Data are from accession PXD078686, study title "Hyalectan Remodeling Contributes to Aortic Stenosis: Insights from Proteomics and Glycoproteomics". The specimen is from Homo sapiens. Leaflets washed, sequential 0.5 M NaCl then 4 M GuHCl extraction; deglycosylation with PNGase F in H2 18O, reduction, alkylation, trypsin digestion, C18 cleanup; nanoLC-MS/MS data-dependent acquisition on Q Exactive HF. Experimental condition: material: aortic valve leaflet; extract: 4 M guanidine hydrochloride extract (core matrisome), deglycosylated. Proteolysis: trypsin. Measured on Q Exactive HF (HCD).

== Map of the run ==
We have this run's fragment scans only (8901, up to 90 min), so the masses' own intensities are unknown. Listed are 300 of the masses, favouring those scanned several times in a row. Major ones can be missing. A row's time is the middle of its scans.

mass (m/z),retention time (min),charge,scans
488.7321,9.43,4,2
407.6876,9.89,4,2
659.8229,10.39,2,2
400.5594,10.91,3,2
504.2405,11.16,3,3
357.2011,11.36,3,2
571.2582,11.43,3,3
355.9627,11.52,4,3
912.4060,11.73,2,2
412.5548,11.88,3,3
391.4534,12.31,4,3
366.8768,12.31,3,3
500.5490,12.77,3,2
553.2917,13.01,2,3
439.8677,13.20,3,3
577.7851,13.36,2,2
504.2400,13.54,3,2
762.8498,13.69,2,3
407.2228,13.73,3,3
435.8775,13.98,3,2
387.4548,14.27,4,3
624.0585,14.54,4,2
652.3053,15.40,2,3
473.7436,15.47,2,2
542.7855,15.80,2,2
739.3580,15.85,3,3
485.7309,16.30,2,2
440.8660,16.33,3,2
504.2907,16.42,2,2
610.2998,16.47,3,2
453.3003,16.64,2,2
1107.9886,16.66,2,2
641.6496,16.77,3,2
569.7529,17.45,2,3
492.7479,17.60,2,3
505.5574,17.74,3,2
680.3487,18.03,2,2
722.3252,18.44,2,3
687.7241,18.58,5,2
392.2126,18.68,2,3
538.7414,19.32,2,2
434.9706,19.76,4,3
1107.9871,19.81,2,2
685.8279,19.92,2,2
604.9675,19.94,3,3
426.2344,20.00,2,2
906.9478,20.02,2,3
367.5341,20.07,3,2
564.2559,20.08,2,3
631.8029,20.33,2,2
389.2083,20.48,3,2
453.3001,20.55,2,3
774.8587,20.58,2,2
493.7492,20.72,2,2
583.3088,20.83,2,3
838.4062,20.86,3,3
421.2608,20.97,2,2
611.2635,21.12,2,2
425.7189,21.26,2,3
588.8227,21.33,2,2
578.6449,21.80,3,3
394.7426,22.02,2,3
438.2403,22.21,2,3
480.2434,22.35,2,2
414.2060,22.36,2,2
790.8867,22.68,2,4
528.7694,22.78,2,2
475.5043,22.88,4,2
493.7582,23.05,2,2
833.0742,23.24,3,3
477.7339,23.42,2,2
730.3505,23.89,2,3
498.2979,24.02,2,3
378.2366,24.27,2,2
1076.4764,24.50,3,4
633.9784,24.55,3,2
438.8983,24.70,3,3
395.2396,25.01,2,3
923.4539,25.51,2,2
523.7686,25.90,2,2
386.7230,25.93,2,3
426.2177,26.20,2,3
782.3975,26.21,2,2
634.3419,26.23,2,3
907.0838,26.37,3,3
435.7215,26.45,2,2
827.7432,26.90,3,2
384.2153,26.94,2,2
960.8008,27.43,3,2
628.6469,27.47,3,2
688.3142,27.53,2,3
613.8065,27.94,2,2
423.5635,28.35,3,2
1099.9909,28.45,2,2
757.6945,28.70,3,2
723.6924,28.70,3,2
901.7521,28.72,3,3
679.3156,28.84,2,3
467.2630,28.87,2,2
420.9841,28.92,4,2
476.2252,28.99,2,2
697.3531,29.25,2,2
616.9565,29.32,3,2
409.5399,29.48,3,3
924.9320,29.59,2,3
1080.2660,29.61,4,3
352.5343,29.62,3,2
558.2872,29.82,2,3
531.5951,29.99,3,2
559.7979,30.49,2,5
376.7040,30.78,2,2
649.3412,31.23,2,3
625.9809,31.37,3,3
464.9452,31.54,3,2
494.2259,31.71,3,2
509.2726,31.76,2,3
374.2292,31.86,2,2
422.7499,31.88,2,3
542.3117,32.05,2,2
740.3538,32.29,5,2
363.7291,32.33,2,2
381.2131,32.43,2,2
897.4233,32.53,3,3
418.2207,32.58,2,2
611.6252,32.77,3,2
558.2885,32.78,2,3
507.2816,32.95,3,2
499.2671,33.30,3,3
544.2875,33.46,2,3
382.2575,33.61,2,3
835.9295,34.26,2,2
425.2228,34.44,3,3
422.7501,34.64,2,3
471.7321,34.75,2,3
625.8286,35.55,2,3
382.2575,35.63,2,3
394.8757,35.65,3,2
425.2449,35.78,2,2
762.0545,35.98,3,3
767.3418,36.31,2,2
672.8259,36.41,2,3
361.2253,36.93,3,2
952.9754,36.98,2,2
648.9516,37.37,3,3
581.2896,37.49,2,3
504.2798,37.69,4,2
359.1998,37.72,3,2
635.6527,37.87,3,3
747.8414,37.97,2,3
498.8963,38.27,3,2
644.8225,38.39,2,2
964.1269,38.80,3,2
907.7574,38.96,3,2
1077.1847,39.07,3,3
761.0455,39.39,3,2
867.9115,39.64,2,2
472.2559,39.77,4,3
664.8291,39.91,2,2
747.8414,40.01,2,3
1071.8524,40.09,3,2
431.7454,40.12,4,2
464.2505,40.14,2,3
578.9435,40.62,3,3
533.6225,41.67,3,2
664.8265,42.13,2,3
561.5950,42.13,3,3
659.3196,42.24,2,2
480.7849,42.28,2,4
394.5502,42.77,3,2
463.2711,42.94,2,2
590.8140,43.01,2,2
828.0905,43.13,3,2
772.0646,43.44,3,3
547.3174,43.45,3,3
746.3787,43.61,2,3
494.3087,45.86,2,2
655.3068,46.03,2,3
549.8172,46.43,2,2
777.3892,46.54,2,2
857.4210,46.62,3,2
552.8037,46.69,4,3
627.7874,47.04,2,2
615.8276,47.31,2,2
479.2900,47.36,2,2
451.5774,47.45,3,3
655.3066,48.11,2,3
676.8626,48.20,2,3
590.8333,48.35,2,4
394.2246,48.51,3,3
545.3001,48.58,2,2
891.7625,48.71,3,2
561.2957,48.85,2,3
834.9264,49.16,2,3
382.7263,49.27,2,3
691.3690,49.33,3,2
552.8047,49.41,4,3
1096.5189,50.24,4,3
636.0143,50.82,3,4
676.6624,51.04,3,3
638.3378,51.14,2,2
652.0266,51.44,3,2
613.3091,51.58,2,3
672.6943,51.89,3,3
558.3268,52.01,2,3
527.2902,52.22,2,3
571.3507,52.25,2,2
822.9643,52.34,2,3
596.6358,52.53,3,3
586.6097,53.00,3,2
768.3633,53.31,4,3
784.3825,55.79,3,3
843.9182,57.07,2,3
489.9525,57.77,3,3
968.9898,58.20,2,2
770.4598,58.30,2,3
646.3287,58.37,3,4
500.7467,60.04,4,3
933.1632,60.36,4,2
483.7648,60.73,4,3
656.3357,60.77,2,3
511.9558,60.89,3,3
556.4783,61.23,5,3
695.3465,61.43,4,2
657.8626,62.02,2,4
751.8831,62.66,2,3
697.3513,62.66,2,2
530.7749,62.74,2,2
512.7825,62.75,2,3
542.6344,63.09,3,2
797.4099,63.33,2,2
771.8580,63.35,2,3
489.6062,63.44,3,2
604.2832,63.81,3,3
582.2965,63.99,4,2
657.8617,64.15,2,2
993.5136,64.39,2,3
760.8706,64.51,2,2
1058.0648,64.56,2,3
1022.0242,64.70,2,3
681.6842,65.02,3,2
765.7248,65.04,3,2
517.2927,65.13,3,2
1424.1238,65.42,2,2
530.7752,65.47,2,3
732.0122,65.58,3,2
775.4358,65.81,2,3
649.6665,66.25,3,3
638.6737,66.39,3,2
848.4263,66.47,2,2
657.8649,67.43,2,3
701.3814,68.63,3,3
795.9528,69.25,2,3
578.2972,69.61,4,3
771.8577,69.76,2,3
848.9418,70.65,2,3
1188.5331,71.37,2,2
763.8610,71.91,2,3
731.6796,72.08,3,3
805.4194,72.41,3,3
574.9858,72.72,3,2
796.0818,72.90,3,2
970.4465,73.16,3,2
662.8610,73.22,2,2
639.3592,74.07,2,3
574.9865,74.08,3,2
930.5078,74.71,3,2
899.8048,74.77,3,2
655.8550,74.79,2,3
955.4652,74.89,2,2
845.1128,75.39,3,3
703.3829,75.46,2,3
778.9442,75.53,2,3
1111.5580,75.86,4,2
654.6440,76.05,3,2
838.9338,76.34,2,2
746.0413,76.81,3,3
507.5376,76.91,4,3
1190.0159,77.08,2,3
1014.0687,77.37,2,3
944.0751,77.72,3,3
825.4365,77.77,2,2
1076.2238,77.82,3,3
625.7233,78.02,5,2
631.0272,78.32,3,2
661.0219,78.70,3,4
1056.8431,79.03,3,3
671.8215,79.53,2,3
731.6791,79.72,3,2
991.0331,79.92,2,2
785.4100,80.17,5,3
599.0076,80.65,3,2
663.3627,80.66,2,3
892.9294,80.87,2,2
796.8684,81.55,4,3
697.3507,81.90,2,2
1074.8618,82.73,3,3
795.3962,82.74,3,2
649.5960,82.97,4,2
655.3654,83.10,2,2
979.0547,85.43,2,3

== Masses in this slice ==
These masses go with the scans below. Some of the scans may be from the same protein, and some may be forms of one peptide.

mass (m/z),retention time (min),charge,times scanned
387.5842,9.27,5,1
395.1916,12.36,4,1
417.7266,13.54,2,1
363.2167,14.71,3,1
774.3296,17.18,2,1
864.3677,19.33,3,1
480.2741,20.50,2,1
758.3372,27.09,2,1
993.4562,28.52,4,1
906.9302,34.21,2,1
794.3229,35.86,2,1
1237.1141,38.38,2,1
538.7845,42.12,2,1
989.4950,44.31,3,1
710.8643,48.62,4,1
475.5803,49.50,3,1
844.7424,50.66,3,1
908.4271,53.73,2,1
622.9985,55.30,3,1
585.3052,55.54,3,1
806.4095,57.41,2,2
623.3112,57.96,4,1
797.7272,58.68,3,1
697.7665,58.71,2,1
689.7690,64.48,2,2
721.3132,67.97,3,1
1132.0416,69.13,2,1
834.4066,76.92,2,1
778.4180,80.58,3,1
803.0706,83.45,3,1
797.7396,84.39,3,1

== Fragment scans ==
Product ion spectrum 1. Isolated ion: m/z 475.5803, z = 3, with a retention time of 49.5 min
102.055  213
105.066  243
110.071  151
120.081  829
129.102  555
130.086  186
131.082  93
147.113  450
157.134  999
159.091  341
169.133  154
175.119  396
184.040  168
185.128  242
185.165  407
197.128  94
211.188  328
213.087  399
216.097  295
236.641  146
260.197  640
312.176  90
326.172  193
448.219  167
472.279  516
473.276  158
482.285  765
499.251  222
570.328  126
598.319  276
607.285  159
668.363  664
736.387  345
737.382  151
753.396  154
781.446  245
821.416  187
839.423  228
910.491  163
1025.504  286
Candidates:
1. ALSQDELWGLHR (firm, 99%)
Peak labels: y1 at 175.119 | y2 at 312.176 | y4 at 482.285 | y5 at 668.363 | y6 at 781.446 | y7 at 910.491 | b2 at 185.128 | y5-17^2+ at 326.172 | a2 at 157.134 | immonium E at 102.055 | immonium H at 110.071 | immonium W at 159.091

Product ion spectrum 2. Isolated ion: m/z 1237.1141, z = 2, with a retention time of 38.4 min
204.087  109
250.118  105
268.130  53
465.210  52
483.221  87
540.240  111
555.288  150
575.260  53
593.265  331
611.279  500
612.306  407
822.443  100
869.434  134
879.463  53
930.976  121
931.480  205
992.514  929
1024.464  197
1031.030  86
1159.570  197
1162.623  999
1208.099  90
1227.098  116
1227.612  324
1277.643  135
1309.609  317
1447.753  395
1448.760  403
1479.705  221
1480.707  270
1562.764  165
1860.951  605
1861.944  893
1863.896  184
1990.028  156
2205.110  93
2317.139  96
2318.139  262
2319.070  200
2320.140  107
Candidates: no confident match

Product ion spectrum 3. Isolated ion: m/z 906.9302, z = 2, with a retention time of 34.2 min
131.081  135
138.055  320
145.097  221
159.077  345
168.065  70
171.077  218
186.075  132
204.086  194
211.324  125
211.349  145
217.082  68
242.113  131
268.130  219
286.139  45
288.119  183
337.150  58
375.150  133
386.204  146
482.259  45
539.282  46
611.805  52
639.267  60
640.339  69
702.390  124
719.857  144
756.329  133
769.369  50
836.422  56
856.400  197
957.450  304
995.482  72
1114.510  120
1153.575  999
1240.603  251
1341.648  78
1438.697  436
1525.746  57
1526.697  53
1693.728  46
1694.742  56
Candidates:
1. SAESPTSPVTSETGSTFK (firm, 99%)
Peak labels: y4 at 482.259 | y5 at 539.282 | y6 at 640.339 | y7 at 769.369 | y11 at 1153.575 | y12 at 1240.603 | y13 at 1341.648 | y14 at 1438.697 | y14^2+ at 719.857 | y15 at 1525.746 | b2 at 159.077 | b3 at 288.119 | b4 at 375.150 | b9 at 856.400 | b10 at 957.450 | y12-18^2+ at 611.805 | a2 at 131.081 | internal ES at 217.082 | internal SPT-18 at 268.130 | internal SPT at 286.139

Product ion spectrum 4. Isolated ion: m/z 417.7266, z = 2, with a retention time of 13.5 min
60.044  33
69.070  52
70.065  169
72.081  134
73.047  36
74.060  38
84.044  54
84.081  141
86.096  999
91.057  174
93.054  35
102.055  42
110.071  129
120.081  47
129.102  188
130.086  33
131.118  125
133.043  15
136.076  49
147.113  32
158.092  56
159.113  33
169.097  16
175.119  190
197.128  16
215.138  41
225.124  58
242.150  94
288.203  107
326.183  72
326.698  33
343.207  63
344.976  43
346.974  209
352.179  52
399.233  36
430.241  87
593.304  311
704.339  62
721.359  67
Candidates:
1. IQYSPAR (firm, 99%)
Peak labels: y1 at 175.119 | y3 at 343.207 | y4 at 430.241 | y5 at 593.304 | y6 at 721.359 | b2 at 242.150 | y1-17 at 158.092 | y3-17 at 326.183 | y6-17 at 704.339 | y6-18^2+ at 352.179 | b2-17 at 225.124 | internal PA at 169.097 | immonium S at 60.044 | immonium P at 70.065 | immonium Q-17 at 84.044 | immonium L/I at 86.096 | immonium Y at 136.076

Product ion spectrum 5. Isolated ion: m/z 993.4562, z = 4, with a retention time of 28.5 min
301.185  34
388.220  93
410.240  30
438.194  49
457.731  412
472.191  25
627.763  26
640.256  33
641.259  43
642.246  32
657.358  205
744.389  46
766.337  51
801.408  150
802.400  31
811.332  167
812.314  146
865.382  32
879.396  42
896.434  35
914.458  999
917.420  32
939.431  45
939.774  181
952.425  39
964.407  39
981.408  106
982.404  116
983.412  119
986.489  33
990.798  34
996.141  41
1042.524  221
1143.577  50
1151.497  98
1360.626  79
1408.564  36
Candidates: unidentified

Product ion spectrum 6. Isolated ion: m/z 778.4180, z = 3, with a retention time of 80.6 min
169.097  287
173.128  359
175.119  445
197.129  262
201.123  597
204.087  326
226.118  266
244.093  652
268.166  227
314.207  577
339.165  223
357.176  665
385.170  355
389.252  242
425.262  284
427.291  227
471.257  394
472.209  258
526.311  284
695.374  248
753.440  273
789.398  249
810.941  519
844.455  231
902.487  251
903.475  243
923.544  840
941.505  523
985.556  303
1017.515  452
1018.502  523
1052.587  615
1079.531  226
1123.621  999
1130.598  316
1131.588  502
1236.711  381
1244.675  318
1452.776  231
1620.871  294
Candidates:
1. QDLLTAAPASEIAEGLNLHTIR (firm, 99%)
Peak labels: y1 at 175.119 | y3 at 389.252 | y4 at 526.311 | y6 at 753.440 | y8 at 923.544 | y9 at 1052.587 | y10 at 1123.621 | y11 at 1236.711 | y13 at 1452.776 | y15 at 1620.871 | y15^2+ at 810.941 | b2 at 244.093 | b3 at 357.176 | b3-18 at 339.165 | b7-18 at 695.374 | b11-18 at 1079.531 | internal AP at 169.097 | internal PASE at 385.170

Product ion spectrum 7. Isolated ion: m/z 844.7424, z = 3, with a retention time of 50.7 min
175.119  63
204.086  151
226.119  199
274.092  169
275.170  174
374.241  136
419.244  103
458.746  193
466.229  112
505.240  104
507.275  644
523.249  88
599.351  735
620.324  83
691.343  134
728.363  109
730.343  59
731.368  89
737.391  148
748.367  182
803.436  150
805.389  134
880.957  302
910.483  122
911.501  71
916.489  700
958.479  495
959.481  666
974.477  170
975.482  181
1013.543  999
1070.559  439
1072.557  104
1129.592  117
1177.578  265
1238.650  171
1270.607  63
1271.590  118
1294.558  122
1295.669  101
Candidates: no reliable match

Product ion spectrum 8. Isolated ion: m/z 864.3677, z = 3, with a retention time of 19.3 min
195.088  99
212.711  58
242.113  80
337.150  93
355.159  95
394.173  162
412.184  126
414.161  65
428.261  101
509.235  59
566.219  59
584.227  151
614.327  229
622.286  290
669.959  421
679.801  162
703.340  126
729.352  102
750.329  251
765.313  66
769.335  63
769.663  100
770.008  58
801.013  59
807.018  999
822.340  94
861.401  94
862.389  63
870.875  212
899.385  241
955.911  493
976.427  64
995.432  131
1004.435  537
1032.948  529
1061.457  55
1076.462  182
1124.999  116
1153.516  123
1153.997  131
Candidates: no reliable match

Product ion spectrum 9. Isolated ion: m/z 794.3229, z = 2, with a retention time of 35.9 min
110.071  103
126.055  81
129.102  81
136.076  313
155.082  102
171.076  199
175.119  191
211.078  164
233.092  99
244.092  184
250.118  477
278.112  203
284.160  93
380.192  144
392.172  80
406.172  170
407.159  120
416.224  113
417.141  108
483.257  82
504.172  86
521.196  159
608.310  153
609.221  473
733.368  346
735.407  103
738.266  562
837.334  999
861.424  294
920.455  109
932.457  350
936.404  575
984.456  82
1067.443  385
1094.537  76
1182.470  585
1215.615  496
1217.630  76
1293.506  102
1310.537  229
Candidates:
1. NYQDMVVEGC(+57.02)GC(+57.02)R (firm, 99%)
Peak labels: y1 at 175.119 | y3 at 392.172 | y5 at 609.221 | y6 at 738.266 | y7 at 837.334 | y8 at 936.404 | y9 at 1067.443 | y10 at 1182.470 | y11 at 1310.537 | b2 at 278.112 | b3 at 406.172 | b4 at 521.196 | y11-17 at 1293.506 | b4-17 at 504.172 | a2 at 250.118 | internal QD at 244.092 | internal YQD at 407.159 | immonium Y at 136.076

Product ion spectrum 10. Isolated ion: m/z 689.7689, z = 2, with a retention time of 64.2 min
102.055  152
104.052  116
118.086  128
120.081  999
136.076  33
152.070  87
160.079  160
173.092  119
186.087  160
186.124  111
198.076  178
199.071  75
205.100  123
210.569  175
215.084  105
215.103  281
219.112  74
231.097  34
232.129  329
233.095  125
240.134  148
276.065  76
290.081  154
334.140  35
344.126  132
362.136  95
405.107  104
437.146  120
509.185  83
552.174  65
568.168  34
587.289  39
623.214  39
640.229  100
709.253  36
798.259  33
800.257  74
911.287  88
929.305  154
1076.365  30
Candidates:
1. MTEYDC(+57.02)EFANV (firm, 99%)
Peak labels: y1 at 118.086 | y2 at 232.129 | b2 at 233.095 | b3 at 362.136 | b5 at 640.229 | b6 at 800.257 | b7 at 929.305 | b8 at 1076.365 | y2-17 at 215.103 | b2-18 at 215.084 | b3-18 at 344.126 | b7-18 at 911.287 | a2 at 205.100 | a3 at 334.140 | internal AN at 186.087 | internal FA at 219.112 | internal TE at 231.097 | internal DC(+57.02) at 276.065 | internal C(+57.02)E at 290.081 | internal DC(+57.02)E at 405.107 | internal C(+57.02)EF at 437.146 | internal TEYD at 509.185 | internal DC(+57.02)EF at 552.174 | internal EYDC(+57.02) at 568.168 | immonium E at 102.055 | immonium M at 104.052 | immonium F at 120.081 | immonium Y at 136.076

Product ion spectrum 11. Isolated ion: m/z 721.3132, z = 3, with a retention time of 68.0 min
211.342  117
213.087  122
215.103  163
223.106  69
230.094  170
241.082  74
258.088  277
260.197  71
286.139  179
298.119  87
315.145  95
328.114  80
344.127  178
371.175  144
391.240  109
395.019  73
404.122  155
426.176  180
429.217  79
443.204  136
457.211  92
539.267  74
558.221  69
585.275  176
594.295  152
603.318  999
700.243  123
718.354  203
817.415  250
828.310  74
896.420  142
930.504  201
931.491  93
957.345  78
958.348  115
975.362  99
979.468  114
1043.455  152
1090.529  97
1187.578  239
Candidates:
1. QWQC(+57.02)DQEPC(+57.02)LVDPDMIK (good, 90%)
Peak labels: y2 at 260.197 | y3 at 391.240 | y5 at 603.318 | y7 at 817.415 | y8 at 930.504 | y9 at 1090.529 | y10 at 1187.578 | y10^2+ at 594.295 | b2 at 315.145 | b3 at 443.204 | b7 at 975.362 | b2-17 at 298.119 | b3-17 at 426.176 | b6-18 at 828.310 | b7-18 at 957.345 | b7-17 at 958.348 | internal DP at 213.087 | internal VD at 215.103 | internal DPD at 328.114 | internal PDM at 344.127 | internal PC(+57.02)L at 371.175 | internal QC(+57.02)D at 404.122 | internal PDMI at 457.211 | internal PC(+57.02)LVD at 585.275

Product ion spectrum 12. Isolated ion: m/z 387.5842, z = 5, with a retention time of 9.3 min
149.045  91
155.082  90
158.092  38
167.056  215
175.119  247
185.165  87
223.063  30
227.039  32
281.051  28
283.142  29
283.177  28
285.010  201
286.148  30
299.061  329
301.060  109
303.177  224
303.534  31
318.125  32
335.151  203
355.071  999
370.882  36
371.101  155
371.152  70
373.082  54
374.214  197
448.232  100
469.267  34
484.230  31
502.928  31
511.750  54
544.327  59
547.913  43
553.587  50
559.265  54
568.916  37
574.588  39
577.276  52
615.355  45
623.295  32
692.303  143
Candidates:
1. LVC(+57.02)KEHEAM(+15.99)KDELC(+57.02)R (firm, 99%)
Peak labels: y1 at 175.119 | y2 at 335.151 | y3 at 448.232 | y4 at 577.276 | y5 at 692.303 | y13^3+ at 574.588 | b8^2+ at 484.230 | y1-17 at 158.092 | y2-17 at 318.125 | y4-18 at 559.265 | a2 at 185.165

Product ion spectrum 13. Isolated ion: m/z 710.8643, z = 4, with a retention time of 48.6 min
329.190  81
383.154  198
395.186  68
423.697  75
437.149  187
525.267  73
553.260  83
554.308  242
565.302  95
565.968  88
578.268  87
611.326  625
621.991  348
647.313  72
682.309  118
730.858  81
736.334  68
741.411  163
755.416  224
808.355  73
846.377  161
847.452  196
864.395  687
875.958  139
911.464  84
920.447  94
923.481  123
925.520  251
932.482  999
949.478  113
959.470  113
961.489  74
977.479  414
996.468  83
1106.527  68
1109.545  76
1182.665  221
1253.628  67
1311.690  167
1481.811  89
Candidates: unassigned

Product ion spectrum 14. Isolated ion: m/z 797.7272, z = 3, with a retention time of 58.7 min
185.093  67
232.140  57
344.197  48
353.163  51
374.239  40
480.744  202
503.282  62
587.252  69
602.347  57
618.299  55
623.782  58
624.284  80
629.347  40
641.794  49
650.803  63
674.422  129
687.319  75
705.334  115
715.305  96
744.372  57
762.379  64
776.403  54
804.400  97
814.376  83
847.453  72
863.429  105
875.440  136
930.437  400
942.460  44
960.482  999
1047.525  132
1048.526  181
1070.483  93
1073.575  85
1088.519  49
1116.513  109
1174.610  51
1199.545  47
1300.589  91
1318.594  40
Candidates:
1. KIQC(+57.02)VDGEWTTLPTC(+57.02)VEQVK (firm, 99%)
Peak labels: y3 at 374.239 | y4 at 503.282 | y5 at 602.347 | y6 at 762.379 | y7 at 863.429 | y8 at 960.482 | y8^2+ at 480.744 | y9 at 1073.575 | y10 at 1174.610 | b5 at 629.347 | b6 at 744.372 | b8 at 930.437 | b9 at 1116.513 | b11 at 1318.594 | y8-18 at 942.460 | b10-18 at 1199.545 | b11-18 at 1300.589 | b11-18^2+ at 650.803 | a9 at 1088.519 | internal PTC(+57.02)VE at 587.252 | internal PTC(+57.02)VEQ at 715.305

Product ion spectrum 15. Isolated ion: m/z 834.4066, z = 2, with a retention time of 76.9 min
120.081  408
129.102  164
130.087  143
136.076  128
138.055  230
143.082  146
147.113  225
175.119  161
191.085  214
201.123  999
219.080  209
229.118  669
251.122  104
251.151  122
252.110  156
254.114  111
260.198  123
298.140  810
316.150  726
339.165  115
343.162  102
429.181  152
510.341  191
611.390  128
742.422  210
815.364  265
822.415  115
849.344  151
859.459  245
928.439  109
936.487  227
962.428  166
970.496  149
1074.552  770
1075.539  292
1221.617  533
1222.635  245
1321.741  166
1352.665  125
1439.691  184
Candidates:
1. DLSMFSQN(+0.98)MTHIIK via the M+2 peak (fair, 75%)
2. DLSMFSQ(+0.98)NMTHIIK via the M+2 peak (speculative, 15%)
Peak labels for the leading candidate: y1 at 147.113 | y2 at 260.198 | y4 at 510.341 | y5 at 611.390 | y6 at 742.422 | b2 at 229.118 | b3 at 316.150 | y1-18 at 129.102 | y1-17 at 130.087 | b3-18 at 298.140 | b4-18 at 429.181 | a2 at 201.123 | internal SM-28 at 191.085 | internal SM at 219.080 | internal HI at 251.151 | immonium F at 120.081

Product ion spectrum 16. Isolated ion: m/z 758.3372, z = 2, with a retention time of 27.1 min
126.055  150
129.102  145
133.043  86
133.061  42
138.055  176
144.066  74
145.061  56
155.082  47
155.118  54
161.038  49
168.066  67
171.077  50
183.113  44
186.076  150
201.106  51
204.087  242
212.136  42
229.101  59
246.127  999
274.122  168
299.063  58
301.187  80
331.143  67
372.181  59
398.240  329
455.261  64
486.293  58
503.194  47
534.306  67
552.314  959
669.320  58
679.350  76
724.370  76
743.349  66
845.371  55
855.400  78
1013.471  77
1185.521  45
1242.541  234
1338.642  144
Candidates:
1. C(+57.02)IGGDGTMGDPGPPGK (good, 90%)
Peak labels: y3 at 301.187 | y4 at 398.240 | y5 at 455.261 | y6 at 552.314 | y9 at 855.400 | y11 at 1013.471 | y13 at 1185.521 | y14 at 1242.541 | b2 at 274.122 | b3 at 331.143 | b5 at 503.194 | y1-18 at 129.102 | a1 at 133.043 | a2 at 246.127 | internal PG at 155.082

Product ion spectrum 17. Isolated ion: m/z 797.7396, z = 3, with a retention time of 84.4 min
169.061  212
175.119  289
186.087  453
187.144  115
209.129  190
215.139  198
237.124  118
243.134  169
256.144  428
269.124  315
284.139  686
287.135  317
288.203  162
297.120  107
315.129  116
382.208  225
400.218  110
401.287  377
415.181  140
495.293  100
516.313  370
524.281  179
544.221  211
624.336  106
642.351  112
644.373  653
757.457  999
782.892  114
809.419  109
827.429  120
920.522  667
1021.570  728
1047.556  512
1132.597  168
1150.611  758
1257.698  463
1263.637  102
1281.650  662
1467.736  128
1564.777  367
Candidates:
1. GQTLLEGQPWMETYLQDILR (firm, 99%)
Peak labels: y1 at 175.119 | y2 at 288.203 | y3 at 401.287 | y4 at 516.313 | y5 at 644.373 | y6 at 757.457 | y7 at 920.522 | y8 at 1021.570 | y9 at 1150.611 | y10 at 1281.650 | y11 at 1467.736 | y12 at 1564.777 | y12^2+ at 782.892 | b2 at 186.087 | b3 at 287.135 | b4 at 400.218 | b6 at 642.351 | b8 at 827.429 | y9-18 at 1132.597 | y10-18 at 1263.637 | b2-17 at 169.061 | b3-18 at 269.124 | b4-18 at 382.208 | b5-18 at 495.293 | b6-18 at 624.336 | b8-18 at 809.419 | internal TL-28 at 187.144 | internal TL at 215.139 | internal LE at 243.134 | internal PW-28 at 256.144 | internal PW at 284.139 | internal EGQ-18 at 297.120 | internal EGQ at 315.129 | internal PWM at 415.181 | internal PWME at 544.221

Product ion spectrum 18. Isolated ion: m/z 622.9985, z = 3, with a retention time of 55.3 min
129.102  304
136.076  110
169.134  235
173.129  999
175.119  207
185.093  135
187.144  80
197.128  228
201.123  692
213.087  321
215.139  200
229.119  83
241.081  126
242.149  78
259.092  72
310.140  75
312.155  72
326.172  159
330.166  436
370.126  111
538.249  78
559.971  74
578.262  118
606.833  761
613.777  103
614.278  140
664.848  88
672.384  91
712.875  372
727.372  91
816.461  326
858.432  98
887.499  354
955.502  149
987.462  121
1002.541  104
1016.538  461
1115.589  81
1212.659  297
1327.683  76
Candidates:
1. TVEIPDPVEAGEEVKVR (firm, 99%)
Peak labels: y1 at 175.119 | y7 at 816.461 | y8 at 887.499 | y9 at 1016.538 | y11 at 1212.659 | y11^2+ at 606.833 | y12 at 1327.683 | y13^2+ at 712.875 | b2 at 201.123 | b3 at 330.166 | b3-18 at 312.155 | a2 at 173.129 | internal PV-28 at 169.134 | internal PD-28 at 185.093 | internal PV at 197.128 | internal PD at 213.087 | internal VE at 229.119 | internal EE-18 at 241.081 | internal EE at 259.092 | internal PDP at 310.140 | internal IPD at 326.172 | internal PDPVE at 538.249

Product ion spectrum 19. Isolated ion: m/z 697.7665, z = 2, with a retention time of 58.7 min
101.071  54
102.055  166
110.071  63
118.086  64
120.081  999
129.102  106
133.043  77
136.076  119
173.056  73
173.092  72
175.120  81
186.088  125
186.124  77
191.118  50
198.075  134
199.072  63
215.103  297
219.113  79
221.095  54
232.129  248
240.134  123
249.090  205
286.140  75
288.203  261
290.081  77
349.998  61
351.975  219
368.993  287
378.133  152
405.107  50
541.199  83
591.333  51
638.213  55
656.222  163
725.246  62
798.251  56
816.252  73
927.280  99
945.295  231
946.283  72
Relative to scan 10, this peptide measures about 16.00 Da heavier. Recurring here: scan 10's y1 and y2. Moved by the same mass: that scan's b2 to 249.090, b3 to 378.133, b5 to 656.222, b6 to 816.252, b7 to 945.295.
Candidates:
1. M(+15.99)TEYDC(+57.02)EFANV (firm, 99%)
Peak labels: y1 at 118.086 | y2 at 232.129 | b2 at 249.090 | b3 at 378.133 | b4 at 541.199 | b5 at 656.222 | b6 at 816.252 | b7 at 945.295 | y2-17 at 215.103 | y3-17 at 286.140 | b5-18 at 638.213 | b6-18 at 798.251 | b7-18 at 927.280 | a2 at 221.095 | internal AN at 186.088 | internal FA-28 at 191.118 | internal FA at 219.113 | internal C(+57.02)E at 290.081 | internal DC(+57.02)E at 405.107 | immonium E at 102.055 | immonium F at 120.081 | immonium C(cam) at 133.043 | immonium Y at 136.076

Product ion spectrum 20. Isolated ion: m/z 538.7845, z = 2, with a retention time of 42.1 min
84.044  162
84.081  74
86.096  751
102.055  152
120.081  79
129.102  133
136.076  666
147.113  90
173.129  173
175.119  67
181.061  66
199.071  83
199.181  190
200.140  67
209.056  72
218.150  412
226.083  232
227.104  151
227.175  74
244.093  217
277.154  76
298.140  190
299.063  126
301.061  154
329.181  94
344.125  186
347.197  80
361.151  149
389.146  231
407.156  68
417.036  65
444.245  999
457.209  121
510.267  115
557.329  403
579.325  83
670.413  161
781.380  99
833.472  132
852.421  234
Candidates:
1. ENYLLPEAK (firm, 99%)
Peak labels: y1 at 147.113 | y2 at 218.150 | y4 at 444.245 | y5 at 557.329 | y6 at 670.413 | y7 at 833.472 | b2 at 244.093 | b3 at 407.156 | y1-18 at 129.102 | y2-18 at 200.140 | y3-18 at 329.181 | b2-18 at 226.083 | b3-18 at 389.146 | a1 at 102.055 | internal LL-28 at 199.181 | internal PE at 227.104 | internal LL at 227.175 | internal YL at 277.154 | internal PEA at 298.140 | immonium E-18 at 84.044 | immonium K-17 at 84.081 | immonium L/I at 86.096 | immonium Y at 136.076

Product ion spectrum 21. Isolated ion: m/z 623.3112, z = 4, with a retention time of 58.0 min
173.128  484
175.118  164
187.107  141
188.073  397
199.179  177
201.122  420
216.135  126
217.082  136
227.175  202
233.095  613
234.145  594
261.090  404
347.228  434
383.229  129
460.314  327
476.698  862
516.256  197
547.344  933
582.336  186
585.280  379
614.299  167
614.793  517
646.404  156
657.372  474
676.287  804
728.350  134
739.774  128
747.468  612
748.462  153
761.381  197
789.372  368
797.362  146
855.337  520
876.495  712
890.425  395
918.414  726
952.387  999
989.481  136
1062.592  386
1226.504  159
Candidates:
1. MEDTLEHTDKEVSVETVSILSK (good, 90%)
Peak labels: y2 at 234.145 | y3 at 347.228 | y4 at 460.314 | y5 at 547.344 | y6 at 646.404 | y7 at 747.468 | y8 at 876.495 | y10 at 1062.592 | b2 at 261.090 | y2-18 at 216.135 | a2 at 233.095

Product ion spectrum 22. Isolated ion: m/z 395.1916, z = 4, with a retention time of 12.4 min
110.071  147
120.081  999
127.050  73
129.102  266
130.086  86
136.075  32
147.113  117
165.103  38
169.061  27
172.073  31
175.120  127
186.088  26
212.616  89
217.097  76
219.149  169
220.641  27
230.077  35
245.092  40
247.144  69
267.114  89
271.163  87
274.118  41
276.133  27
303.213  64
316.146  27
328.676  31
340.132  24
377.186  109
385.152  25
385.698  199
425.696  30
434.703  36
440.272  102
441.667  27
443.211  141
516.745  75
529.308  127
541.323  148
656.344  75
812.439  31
Candidates:
1. VFQGNFDNDTHRK (firm, 99%)
Peak labels: y1 at 147.113 | y2 at 303.213 | y3 at 440.272 | y3^2+ at 220.641 | y4 at 541.323 | y4^2+ at 271.163 | y5 at 656.344 | y5^2+ at 328.676 | y6^2+ at 385.698 | y7^2+ at 443.211 | y8^2+ at 516.745 | b2 at 247.144 | y1-18 at 129.102 | y1-17 at 130.086 | y6-17^2+ at 377.186 | y7-17^2+ at 434.703 | a2 at 219.149 | internal GN at 172.073 | internal QG at 186.088 | internal DN at 230.077 | internal FQ at 276.133 | immonium H at 110.071 | immonium F at 120.081

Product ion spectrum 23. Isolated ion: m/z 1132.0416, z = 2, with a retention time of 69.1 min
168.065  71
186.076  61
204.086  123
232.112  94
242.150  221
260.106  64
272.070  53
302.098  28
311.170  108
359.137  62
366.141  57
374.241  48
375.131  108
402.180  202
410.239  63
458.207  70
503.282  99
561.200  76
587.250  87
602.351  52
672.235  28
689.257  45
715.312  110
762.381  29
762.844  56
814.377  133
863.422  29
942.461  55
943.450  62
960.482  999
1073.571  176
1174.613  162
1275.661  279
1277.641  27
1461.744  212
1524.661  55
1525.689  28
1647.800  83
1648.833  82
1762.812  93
Compared with scan 14, the neutral mass is about 128.09 Da lighter. Recurring here: scan 14's y3, y4, y5, y6, y7, y8, y9 and y10.
Candidates:
1. IQC(+57.02)VDGEWTTLPTC(+57.02)VEQVK (firm, 99%)
Peak labels: y3 at 374.241 | y4 at 503.282 | y5 at 602.351 | y6 at 762.381 | y7 at 863.422 | y8 at 960.482 | y9 at 1073.571 | y10 at 1174.613 | y11 at 1275.661 | y12 at 1461.744 | y14 at 1647.800 | b2 at 242.150 | b3 at 402.180 | y8-17 at 943.450 | internal C(+57.02)V-28 at 232.112 | internal C(+57.02)V at 260.106 | internal DGE at 302.098 | internal PTC(+57.02) at 359.137 | internal C(+57.02)VD at 375.131 | internal PTC(+57.02)V at 458.207 | internal PTC(+57.02)VE at 587.250 | internal PTC(+57.02)VEQ at 715.312

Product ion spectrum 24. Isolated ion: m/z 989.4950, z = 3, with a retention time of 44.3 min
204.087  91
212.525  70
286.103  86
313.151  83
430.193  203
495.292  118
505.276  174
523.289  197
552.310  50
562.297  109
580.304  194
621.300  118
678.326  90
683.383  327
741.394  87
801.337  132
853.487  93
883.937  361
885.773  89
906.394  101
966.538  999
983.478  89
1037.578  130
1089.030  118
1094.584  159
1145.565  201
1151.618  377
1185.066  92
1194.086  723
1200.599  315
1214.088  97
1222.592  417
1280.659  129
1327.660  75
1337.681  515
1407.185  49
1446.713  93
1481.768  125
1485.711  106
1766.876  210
Candidates: not identified

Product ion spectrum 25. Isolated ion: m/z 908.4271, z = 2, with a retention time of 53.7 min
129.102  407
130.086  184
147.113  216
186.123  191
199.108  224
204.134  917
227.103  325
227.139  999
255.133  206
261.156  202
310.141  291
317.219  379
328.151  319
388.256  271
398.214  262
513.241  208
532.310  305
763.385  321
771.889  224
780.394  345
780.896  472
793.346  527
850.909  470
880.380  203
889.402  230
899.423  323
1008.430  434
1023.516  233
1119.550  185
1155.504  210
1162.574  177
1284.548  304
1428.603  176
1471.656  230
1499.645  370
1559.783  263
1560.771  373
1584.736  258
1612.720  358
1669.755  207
Candidates:
1. DSGRDYVSQFEGSALGK (firm, 99%)
Peak labels: y1 at 147.113 | y2 at 204.134 | y3 at 317.219 | y4 at 388.256 | y6 at 532.310 | y10 at 1023.516 | y16^2+ at 850.909 | b7 at 793.346 | b8 at 880.380 | b9 at 1008.430 | b10 at 1155.504 | b11 at 1284.548 | b13 at 1428.603 | b14 at 1499.645 | b15 at 1612.720 | b16 at 1669.755 | y1-18 at 129.102 | y1-17 at 130.086 | y2-18 at 186.123 | a15 at 1584.736 | precursor-18^2+ at 899.423

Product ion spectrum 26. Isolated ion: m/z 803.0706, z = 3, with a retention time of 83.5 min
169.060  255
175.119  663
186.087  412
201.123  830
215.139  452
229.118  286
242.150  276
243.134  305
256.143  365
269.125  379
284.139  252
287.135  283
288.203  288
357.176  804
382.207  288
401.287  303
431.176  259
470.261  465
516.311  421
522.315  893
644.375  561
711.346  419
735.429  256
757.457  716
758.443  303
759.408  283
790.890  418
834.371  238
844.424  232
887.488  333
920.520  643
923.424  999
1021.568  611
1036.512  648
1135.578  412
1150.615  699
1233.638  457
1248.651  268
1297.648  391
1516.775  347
Relative to scan 17, the neutral mass is about 15.99 Da heavier. Shared peaks include that scan's y2, y3, y4, y5, y6, y7, y8 and y9. Shifted by that mass, divided by the ion's charge: scan 17's y10 to 1297.648, y12^2+ to 790.890.
Candidates:
1. GQTLLEGQPWM(+15.99)ETYLQDILR (firm, 99%)
Peak labels: y1 at 175.119 | y2 at 288.203 | y3 at 401.287 | y4 at 516.311 | y5 at 644.375 | y6 at 757.457 | y7 at 920.520 | y8 at 1021.568 | y9 at 1150.615 | y10 at 1297.648 | y12^2+ at 790.890 | b2 at 186.087 | b3 at 287.135 | y12-64 at 1516.775 | b2-17 at 169.060 | b3-18 at 269.125 | b4-18 at 382.207 | internal DI-28 at 201.123 | internal TL at 215.139 | internal DI at 229.118 | internal LQ at 242.150 | internal LE at 243.134 | internal PW-28 at 256.143 | internal PW at 284.139 | internal LQD at 357.176 | internal PWM(+15.99) at 431.176 | internal LQDI at 470.261

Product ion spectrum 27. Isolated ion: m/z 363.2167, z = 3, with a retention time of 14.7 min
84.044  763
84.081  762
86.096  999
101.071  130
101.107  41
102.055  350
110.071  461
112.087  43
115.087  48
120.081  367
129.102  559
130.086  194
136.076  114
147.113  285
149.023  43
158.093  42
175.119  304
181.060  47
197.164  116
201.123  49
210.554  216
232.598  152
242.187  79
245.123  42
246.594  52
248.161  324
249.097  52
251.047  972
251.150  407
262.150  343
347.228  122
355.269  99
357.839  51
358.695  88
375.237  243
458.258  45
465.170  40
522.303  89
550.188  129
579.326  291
Candidates:
1. KLLQEEVTK (firm, 99%)
Peak labels: y1 at 147.113 | y2 at 248.161 | y3 at 347.228 | b2 at 242.187 | b3 at 355.269 | y1-18 at 129.102 | y1-17 at 130.086 | y4-18 at 458.258 | a1 at 101.107 | immonium E-18 at 84.044 | immonium K-17 at 84.081 | immonium L/I at 86.096 | immonium Q at 101.071 | immonium E at 102.055

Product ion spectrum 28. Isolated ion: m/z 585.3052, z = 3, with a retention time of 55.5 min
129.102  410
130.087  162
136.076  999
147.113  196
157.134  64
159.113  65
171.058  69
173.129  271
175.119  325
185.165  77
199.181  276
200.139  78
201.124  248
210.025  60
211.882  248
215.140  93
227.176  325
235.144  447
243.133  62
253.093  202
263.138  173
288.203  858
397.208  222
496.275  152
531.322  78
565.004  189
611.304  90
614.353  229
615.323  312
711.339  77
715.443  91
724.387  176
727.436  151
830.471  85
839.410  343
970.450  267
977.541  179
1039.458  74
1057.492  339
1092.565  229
Candidates:
1. VYYVHDFDALKDIR (good, 90%)
Peak labels: y1 at 175.119 | y2 at 288.203 | y4 at 531.322 | y6 at 715.443 | y7 at 830.471 | y8 at 977.541 | y9 at 1092.565 | y10^2+ at 615.323 | b2 at 263.138 | b8 at 1039.458 | a2 at 235.144 | internal HD at 253.093 | immonium Y at 136.076

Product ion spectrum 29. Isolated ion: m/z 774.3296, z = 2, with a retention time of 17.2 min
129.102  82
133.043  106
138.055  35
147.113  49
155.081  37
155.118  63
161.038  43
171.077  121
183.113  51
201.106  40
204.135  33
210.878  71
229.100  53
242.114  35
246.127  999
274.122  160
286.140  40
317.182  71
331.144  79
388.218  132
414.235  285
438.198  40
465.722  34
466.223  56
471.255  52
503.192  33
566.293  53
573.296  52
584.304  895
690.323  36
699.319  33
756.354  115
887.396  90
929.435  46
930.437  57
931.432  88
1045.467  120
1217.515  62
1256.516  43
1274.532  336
Compared with scan 16, the neutral mass is about 31.98 Da heavier. Shared peaks include that scan's b2, b3 and b5. Shifted by that mass: scan 16's y6 to 584.304, y9 to 887.396, y11 to 1045.467, y13 to 1217.515, y14 to 1274.532.
Candidates:
1. C(+57.02)IGGDGTMGDP(+15.99)GPP(+15.99)GK (good, 90%)
Peak labels: y1 at 147.113 | y2 at 204.135 | y3 at 317.182 | y4 at 414.235 | y5 at 471.255 | y6 at 584.304 | y8 at 756.354 | y9 at 887.396 | y11 at 1045.467 | y13 at 1217.515 | y14 at 1274.532 | b2 at 274.122 | b3 at 331.144 | b5 at 503.192 | y1-18 at 129.102 | y14-18 at 1256.516 | a1 at 133.043 | a2 at 246.127 | internal GP at 155.081 | internal P(+15.99)G at 171.077 | internal P(+15.99)GPP(+15.99)G at 438.198

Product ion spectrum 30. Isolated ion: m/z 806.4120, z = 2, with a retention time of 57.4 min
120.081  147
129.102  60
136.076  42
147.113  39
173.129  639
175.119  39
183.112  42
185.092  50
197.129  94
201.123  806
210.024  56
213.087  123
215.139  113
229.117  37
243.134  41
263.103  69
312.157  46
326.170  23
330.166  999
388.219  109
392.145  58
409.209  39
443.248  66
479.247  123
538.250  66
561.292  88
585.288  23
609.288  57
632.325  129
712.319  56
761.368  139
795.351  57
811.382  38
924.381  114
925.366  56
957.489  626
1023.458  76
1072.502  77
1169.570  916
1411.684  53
Relative to scan 18, the neutral mass is about 255.16 Da lighter. Shared peaks include that scan's b2 and b3. Moved by the same mass, divided by the ion's charge: scan 18's y7 to 561.292 (y5 here), y8 to 632.325 (y6 here), y9 to 761.368 (y7 here), y11 to 957.489 (y9 here), y11^2+ to 479.247 (y9^2+ here).
Candidates:
1. TVEIPDPVEAGEEVK (firm, 99%)
Peak labels: y1 at 147.113 | y5 at 561.292 | y6 at 632.325 | y7 at 761.368 | y9 at 957.489 | y9^2+ at 479.247 | y11 at 1169.570 | y11^2+ at 585.288 | y13 at 1411.684 | b2 at 201.123 | b3 at 330.166 | b4 at 443.248 | y1-18 at 129.102 | b2-18 at 183.112 | b3-18 at 312.157 | a2 at 173.129 | internal PD-28 at 185.092 | internal PV at 197.129 | internal PD at 213.087 | internal EI-28 at 215.139 | internal VE at 229.117 | internal EI at 243.134 | internal IPD at 326.170 | internal PDPV at 409.209 | internal PDPVE at 538.250 | internal PDPVEA at 609.288

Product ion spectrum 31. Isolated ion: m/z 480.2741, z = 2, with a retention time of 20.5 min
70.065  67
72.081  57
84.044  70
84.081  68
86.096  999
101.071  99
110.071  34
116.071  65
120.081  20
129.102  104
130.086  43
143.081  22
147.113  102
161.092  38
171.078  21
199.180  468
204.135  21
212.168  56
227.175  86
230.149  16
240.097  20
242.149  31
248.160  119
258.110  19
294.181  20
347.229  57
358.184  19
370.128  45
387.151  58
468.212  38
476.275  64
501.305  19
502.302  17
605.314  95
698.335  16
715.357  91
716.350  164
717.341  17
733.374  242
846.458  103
Relative to scan 27, the neutral mass is about 128.09 Da lighter. The peaks in common include that scan's y1, y2 and y3. Moved by the same mass: that scan's b3 to 227.175 (b2 here).
Candidates:
1. LLQEEVTK (firm, 99%)
Peak labels: y1 at 147.113 | y2 at 248.160 | y3 at 347.229 | y4 at 476.275 | y5 at 605.314 | y6 at 733.374 | y7 at 846.458 | b2 at 227.175 | y1-18 at 129.102 | y1-17 at 130.086 | y2-18 at 230.149 | y6-18 at 715.357 | y6-17 at 716.350 | y6-18^2+ at 358.184 | a2 at 199.180 | internal QE-18 at 240.097 | internal LQ at 242.149 | internal QE at 258.110 | internal QEE at 387.151 | immonium V at 72.081 | immonium E-18 at 84.044 | immonium K-17 at 84.081 | immonium L/I at 86.096 | immonium Q at 101.071

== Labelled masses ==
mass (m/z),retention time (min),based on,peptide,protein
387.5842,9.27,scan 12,LVC(+57.02)KEHEAM(+15.99)KDELC(+57.02)R,MFAP5
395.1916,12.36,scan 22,VFQGNFDNDTHRK,EDIL3
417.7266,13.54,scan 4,IQYSPAR,PRG4
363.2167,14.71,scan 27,KLLQEEVTK,POSTN
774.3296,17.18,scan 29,C(+57.02)IGGDGTMGDP(+15.99)GPP(+15.99)GK,COL6A6
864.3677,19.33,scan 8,no label,-
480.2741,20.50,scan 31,LLQEEVTK,POSTN
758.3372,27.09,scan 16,C(+57.02)IGGDGTMGDPGPPGK,COL6A6
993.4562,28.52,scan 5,no label,-
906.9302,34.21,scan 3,SAESPTSPVTSETGSTFK,AKAP12
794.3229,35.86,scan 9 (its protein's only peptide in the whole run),NYQDMVVEGC(+57.02)GC(+57.02)R,BMP2 (rests on one peptide)
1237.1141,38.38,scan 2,no label,-
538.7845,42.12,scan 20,ENYLLPEAK,CFHR5
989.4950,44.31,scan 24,no label,-
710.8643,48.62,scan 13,no label,-
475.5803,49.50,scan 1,ALSQDELWGLHR,MMP23B
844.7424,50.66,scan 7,no label,-
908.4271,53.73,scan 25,DSGRDYVSQFEGSALGK,APOA1
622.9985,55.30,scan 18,TVEIPDPVEAGEEVKVR,TGM2
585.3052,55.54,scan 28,VYYVHDFDALKDIR,COL6A6
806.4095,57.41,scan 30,TVEIPDPVEAGEEVK,TGM2
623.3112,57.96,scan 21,MEDTLEHTDKEVSVETVSILSK,AKAP12
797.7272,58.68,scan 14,KIQC(+57.02)VDGEWTTLPTC(+57.02)VEQVK,CFHR5
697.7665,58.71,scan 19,M(+15.99)TEYDC(+57.02)EFANV,DPT
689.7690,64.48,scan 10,MTEYDC(+57.02)EFANV,DPT
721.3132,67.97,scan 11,QWQC(+57.02)DQEPC(+57.02)LVDPDMIK,TINAGL1
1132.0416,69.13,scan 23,IQC(+57.02)VDGEWTTLPTC(+57.02)VEQVK,CFHR5
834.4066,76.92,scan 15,DLSMFSQN(+0.98)MTHIIK via the M+2 peak (uncertain),COL6A6
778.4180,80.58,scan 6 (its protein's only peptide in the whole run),QDLLTAAPASEIAEGLNLHTIR,ARL3 (rests on one peptide)
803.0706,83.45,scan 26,GQTLLEGQPWM(+15.99)ETYLQDILR,COL6A6
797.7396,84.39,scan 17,GQTLLEGQPWMETYLQDILR,COL6A6

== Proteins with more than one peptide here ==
- Scans 3 and 21: 2 peptides of A-kinase anchor protein 12 (AKAP12, Q02952). These scans cover residues 280-297 and 1239-1260 of its 1782 residues.
- Scans 14, 20 and 23: 3 peptides of Complement factor H-related protein 5 (CFHR5, Q9BXR6). These scans cover residues 248-267 and 419-427 of its 569 residues.
- Scans 15, 16, 17, 26, 28 and 29: 4 peptides of Collagen alpha-6(VI) chain (COL6A6, A6NMZ7). These scans cover residues 191-204, 590-603, 1200-1219 and 1390-1405 of its 2263 residues.
- Scans 18 and 30: 2 peptides of Protein-glutamine gamma-glutamyltransferase 2 (TGM2, P21980). These scans cover residues 635-651 of its 687 residues.
- Scans 27 and 31: 2 peptides of Periostin (POSTN, Q15063). These scans cover residues 778-786 of its 836 residues.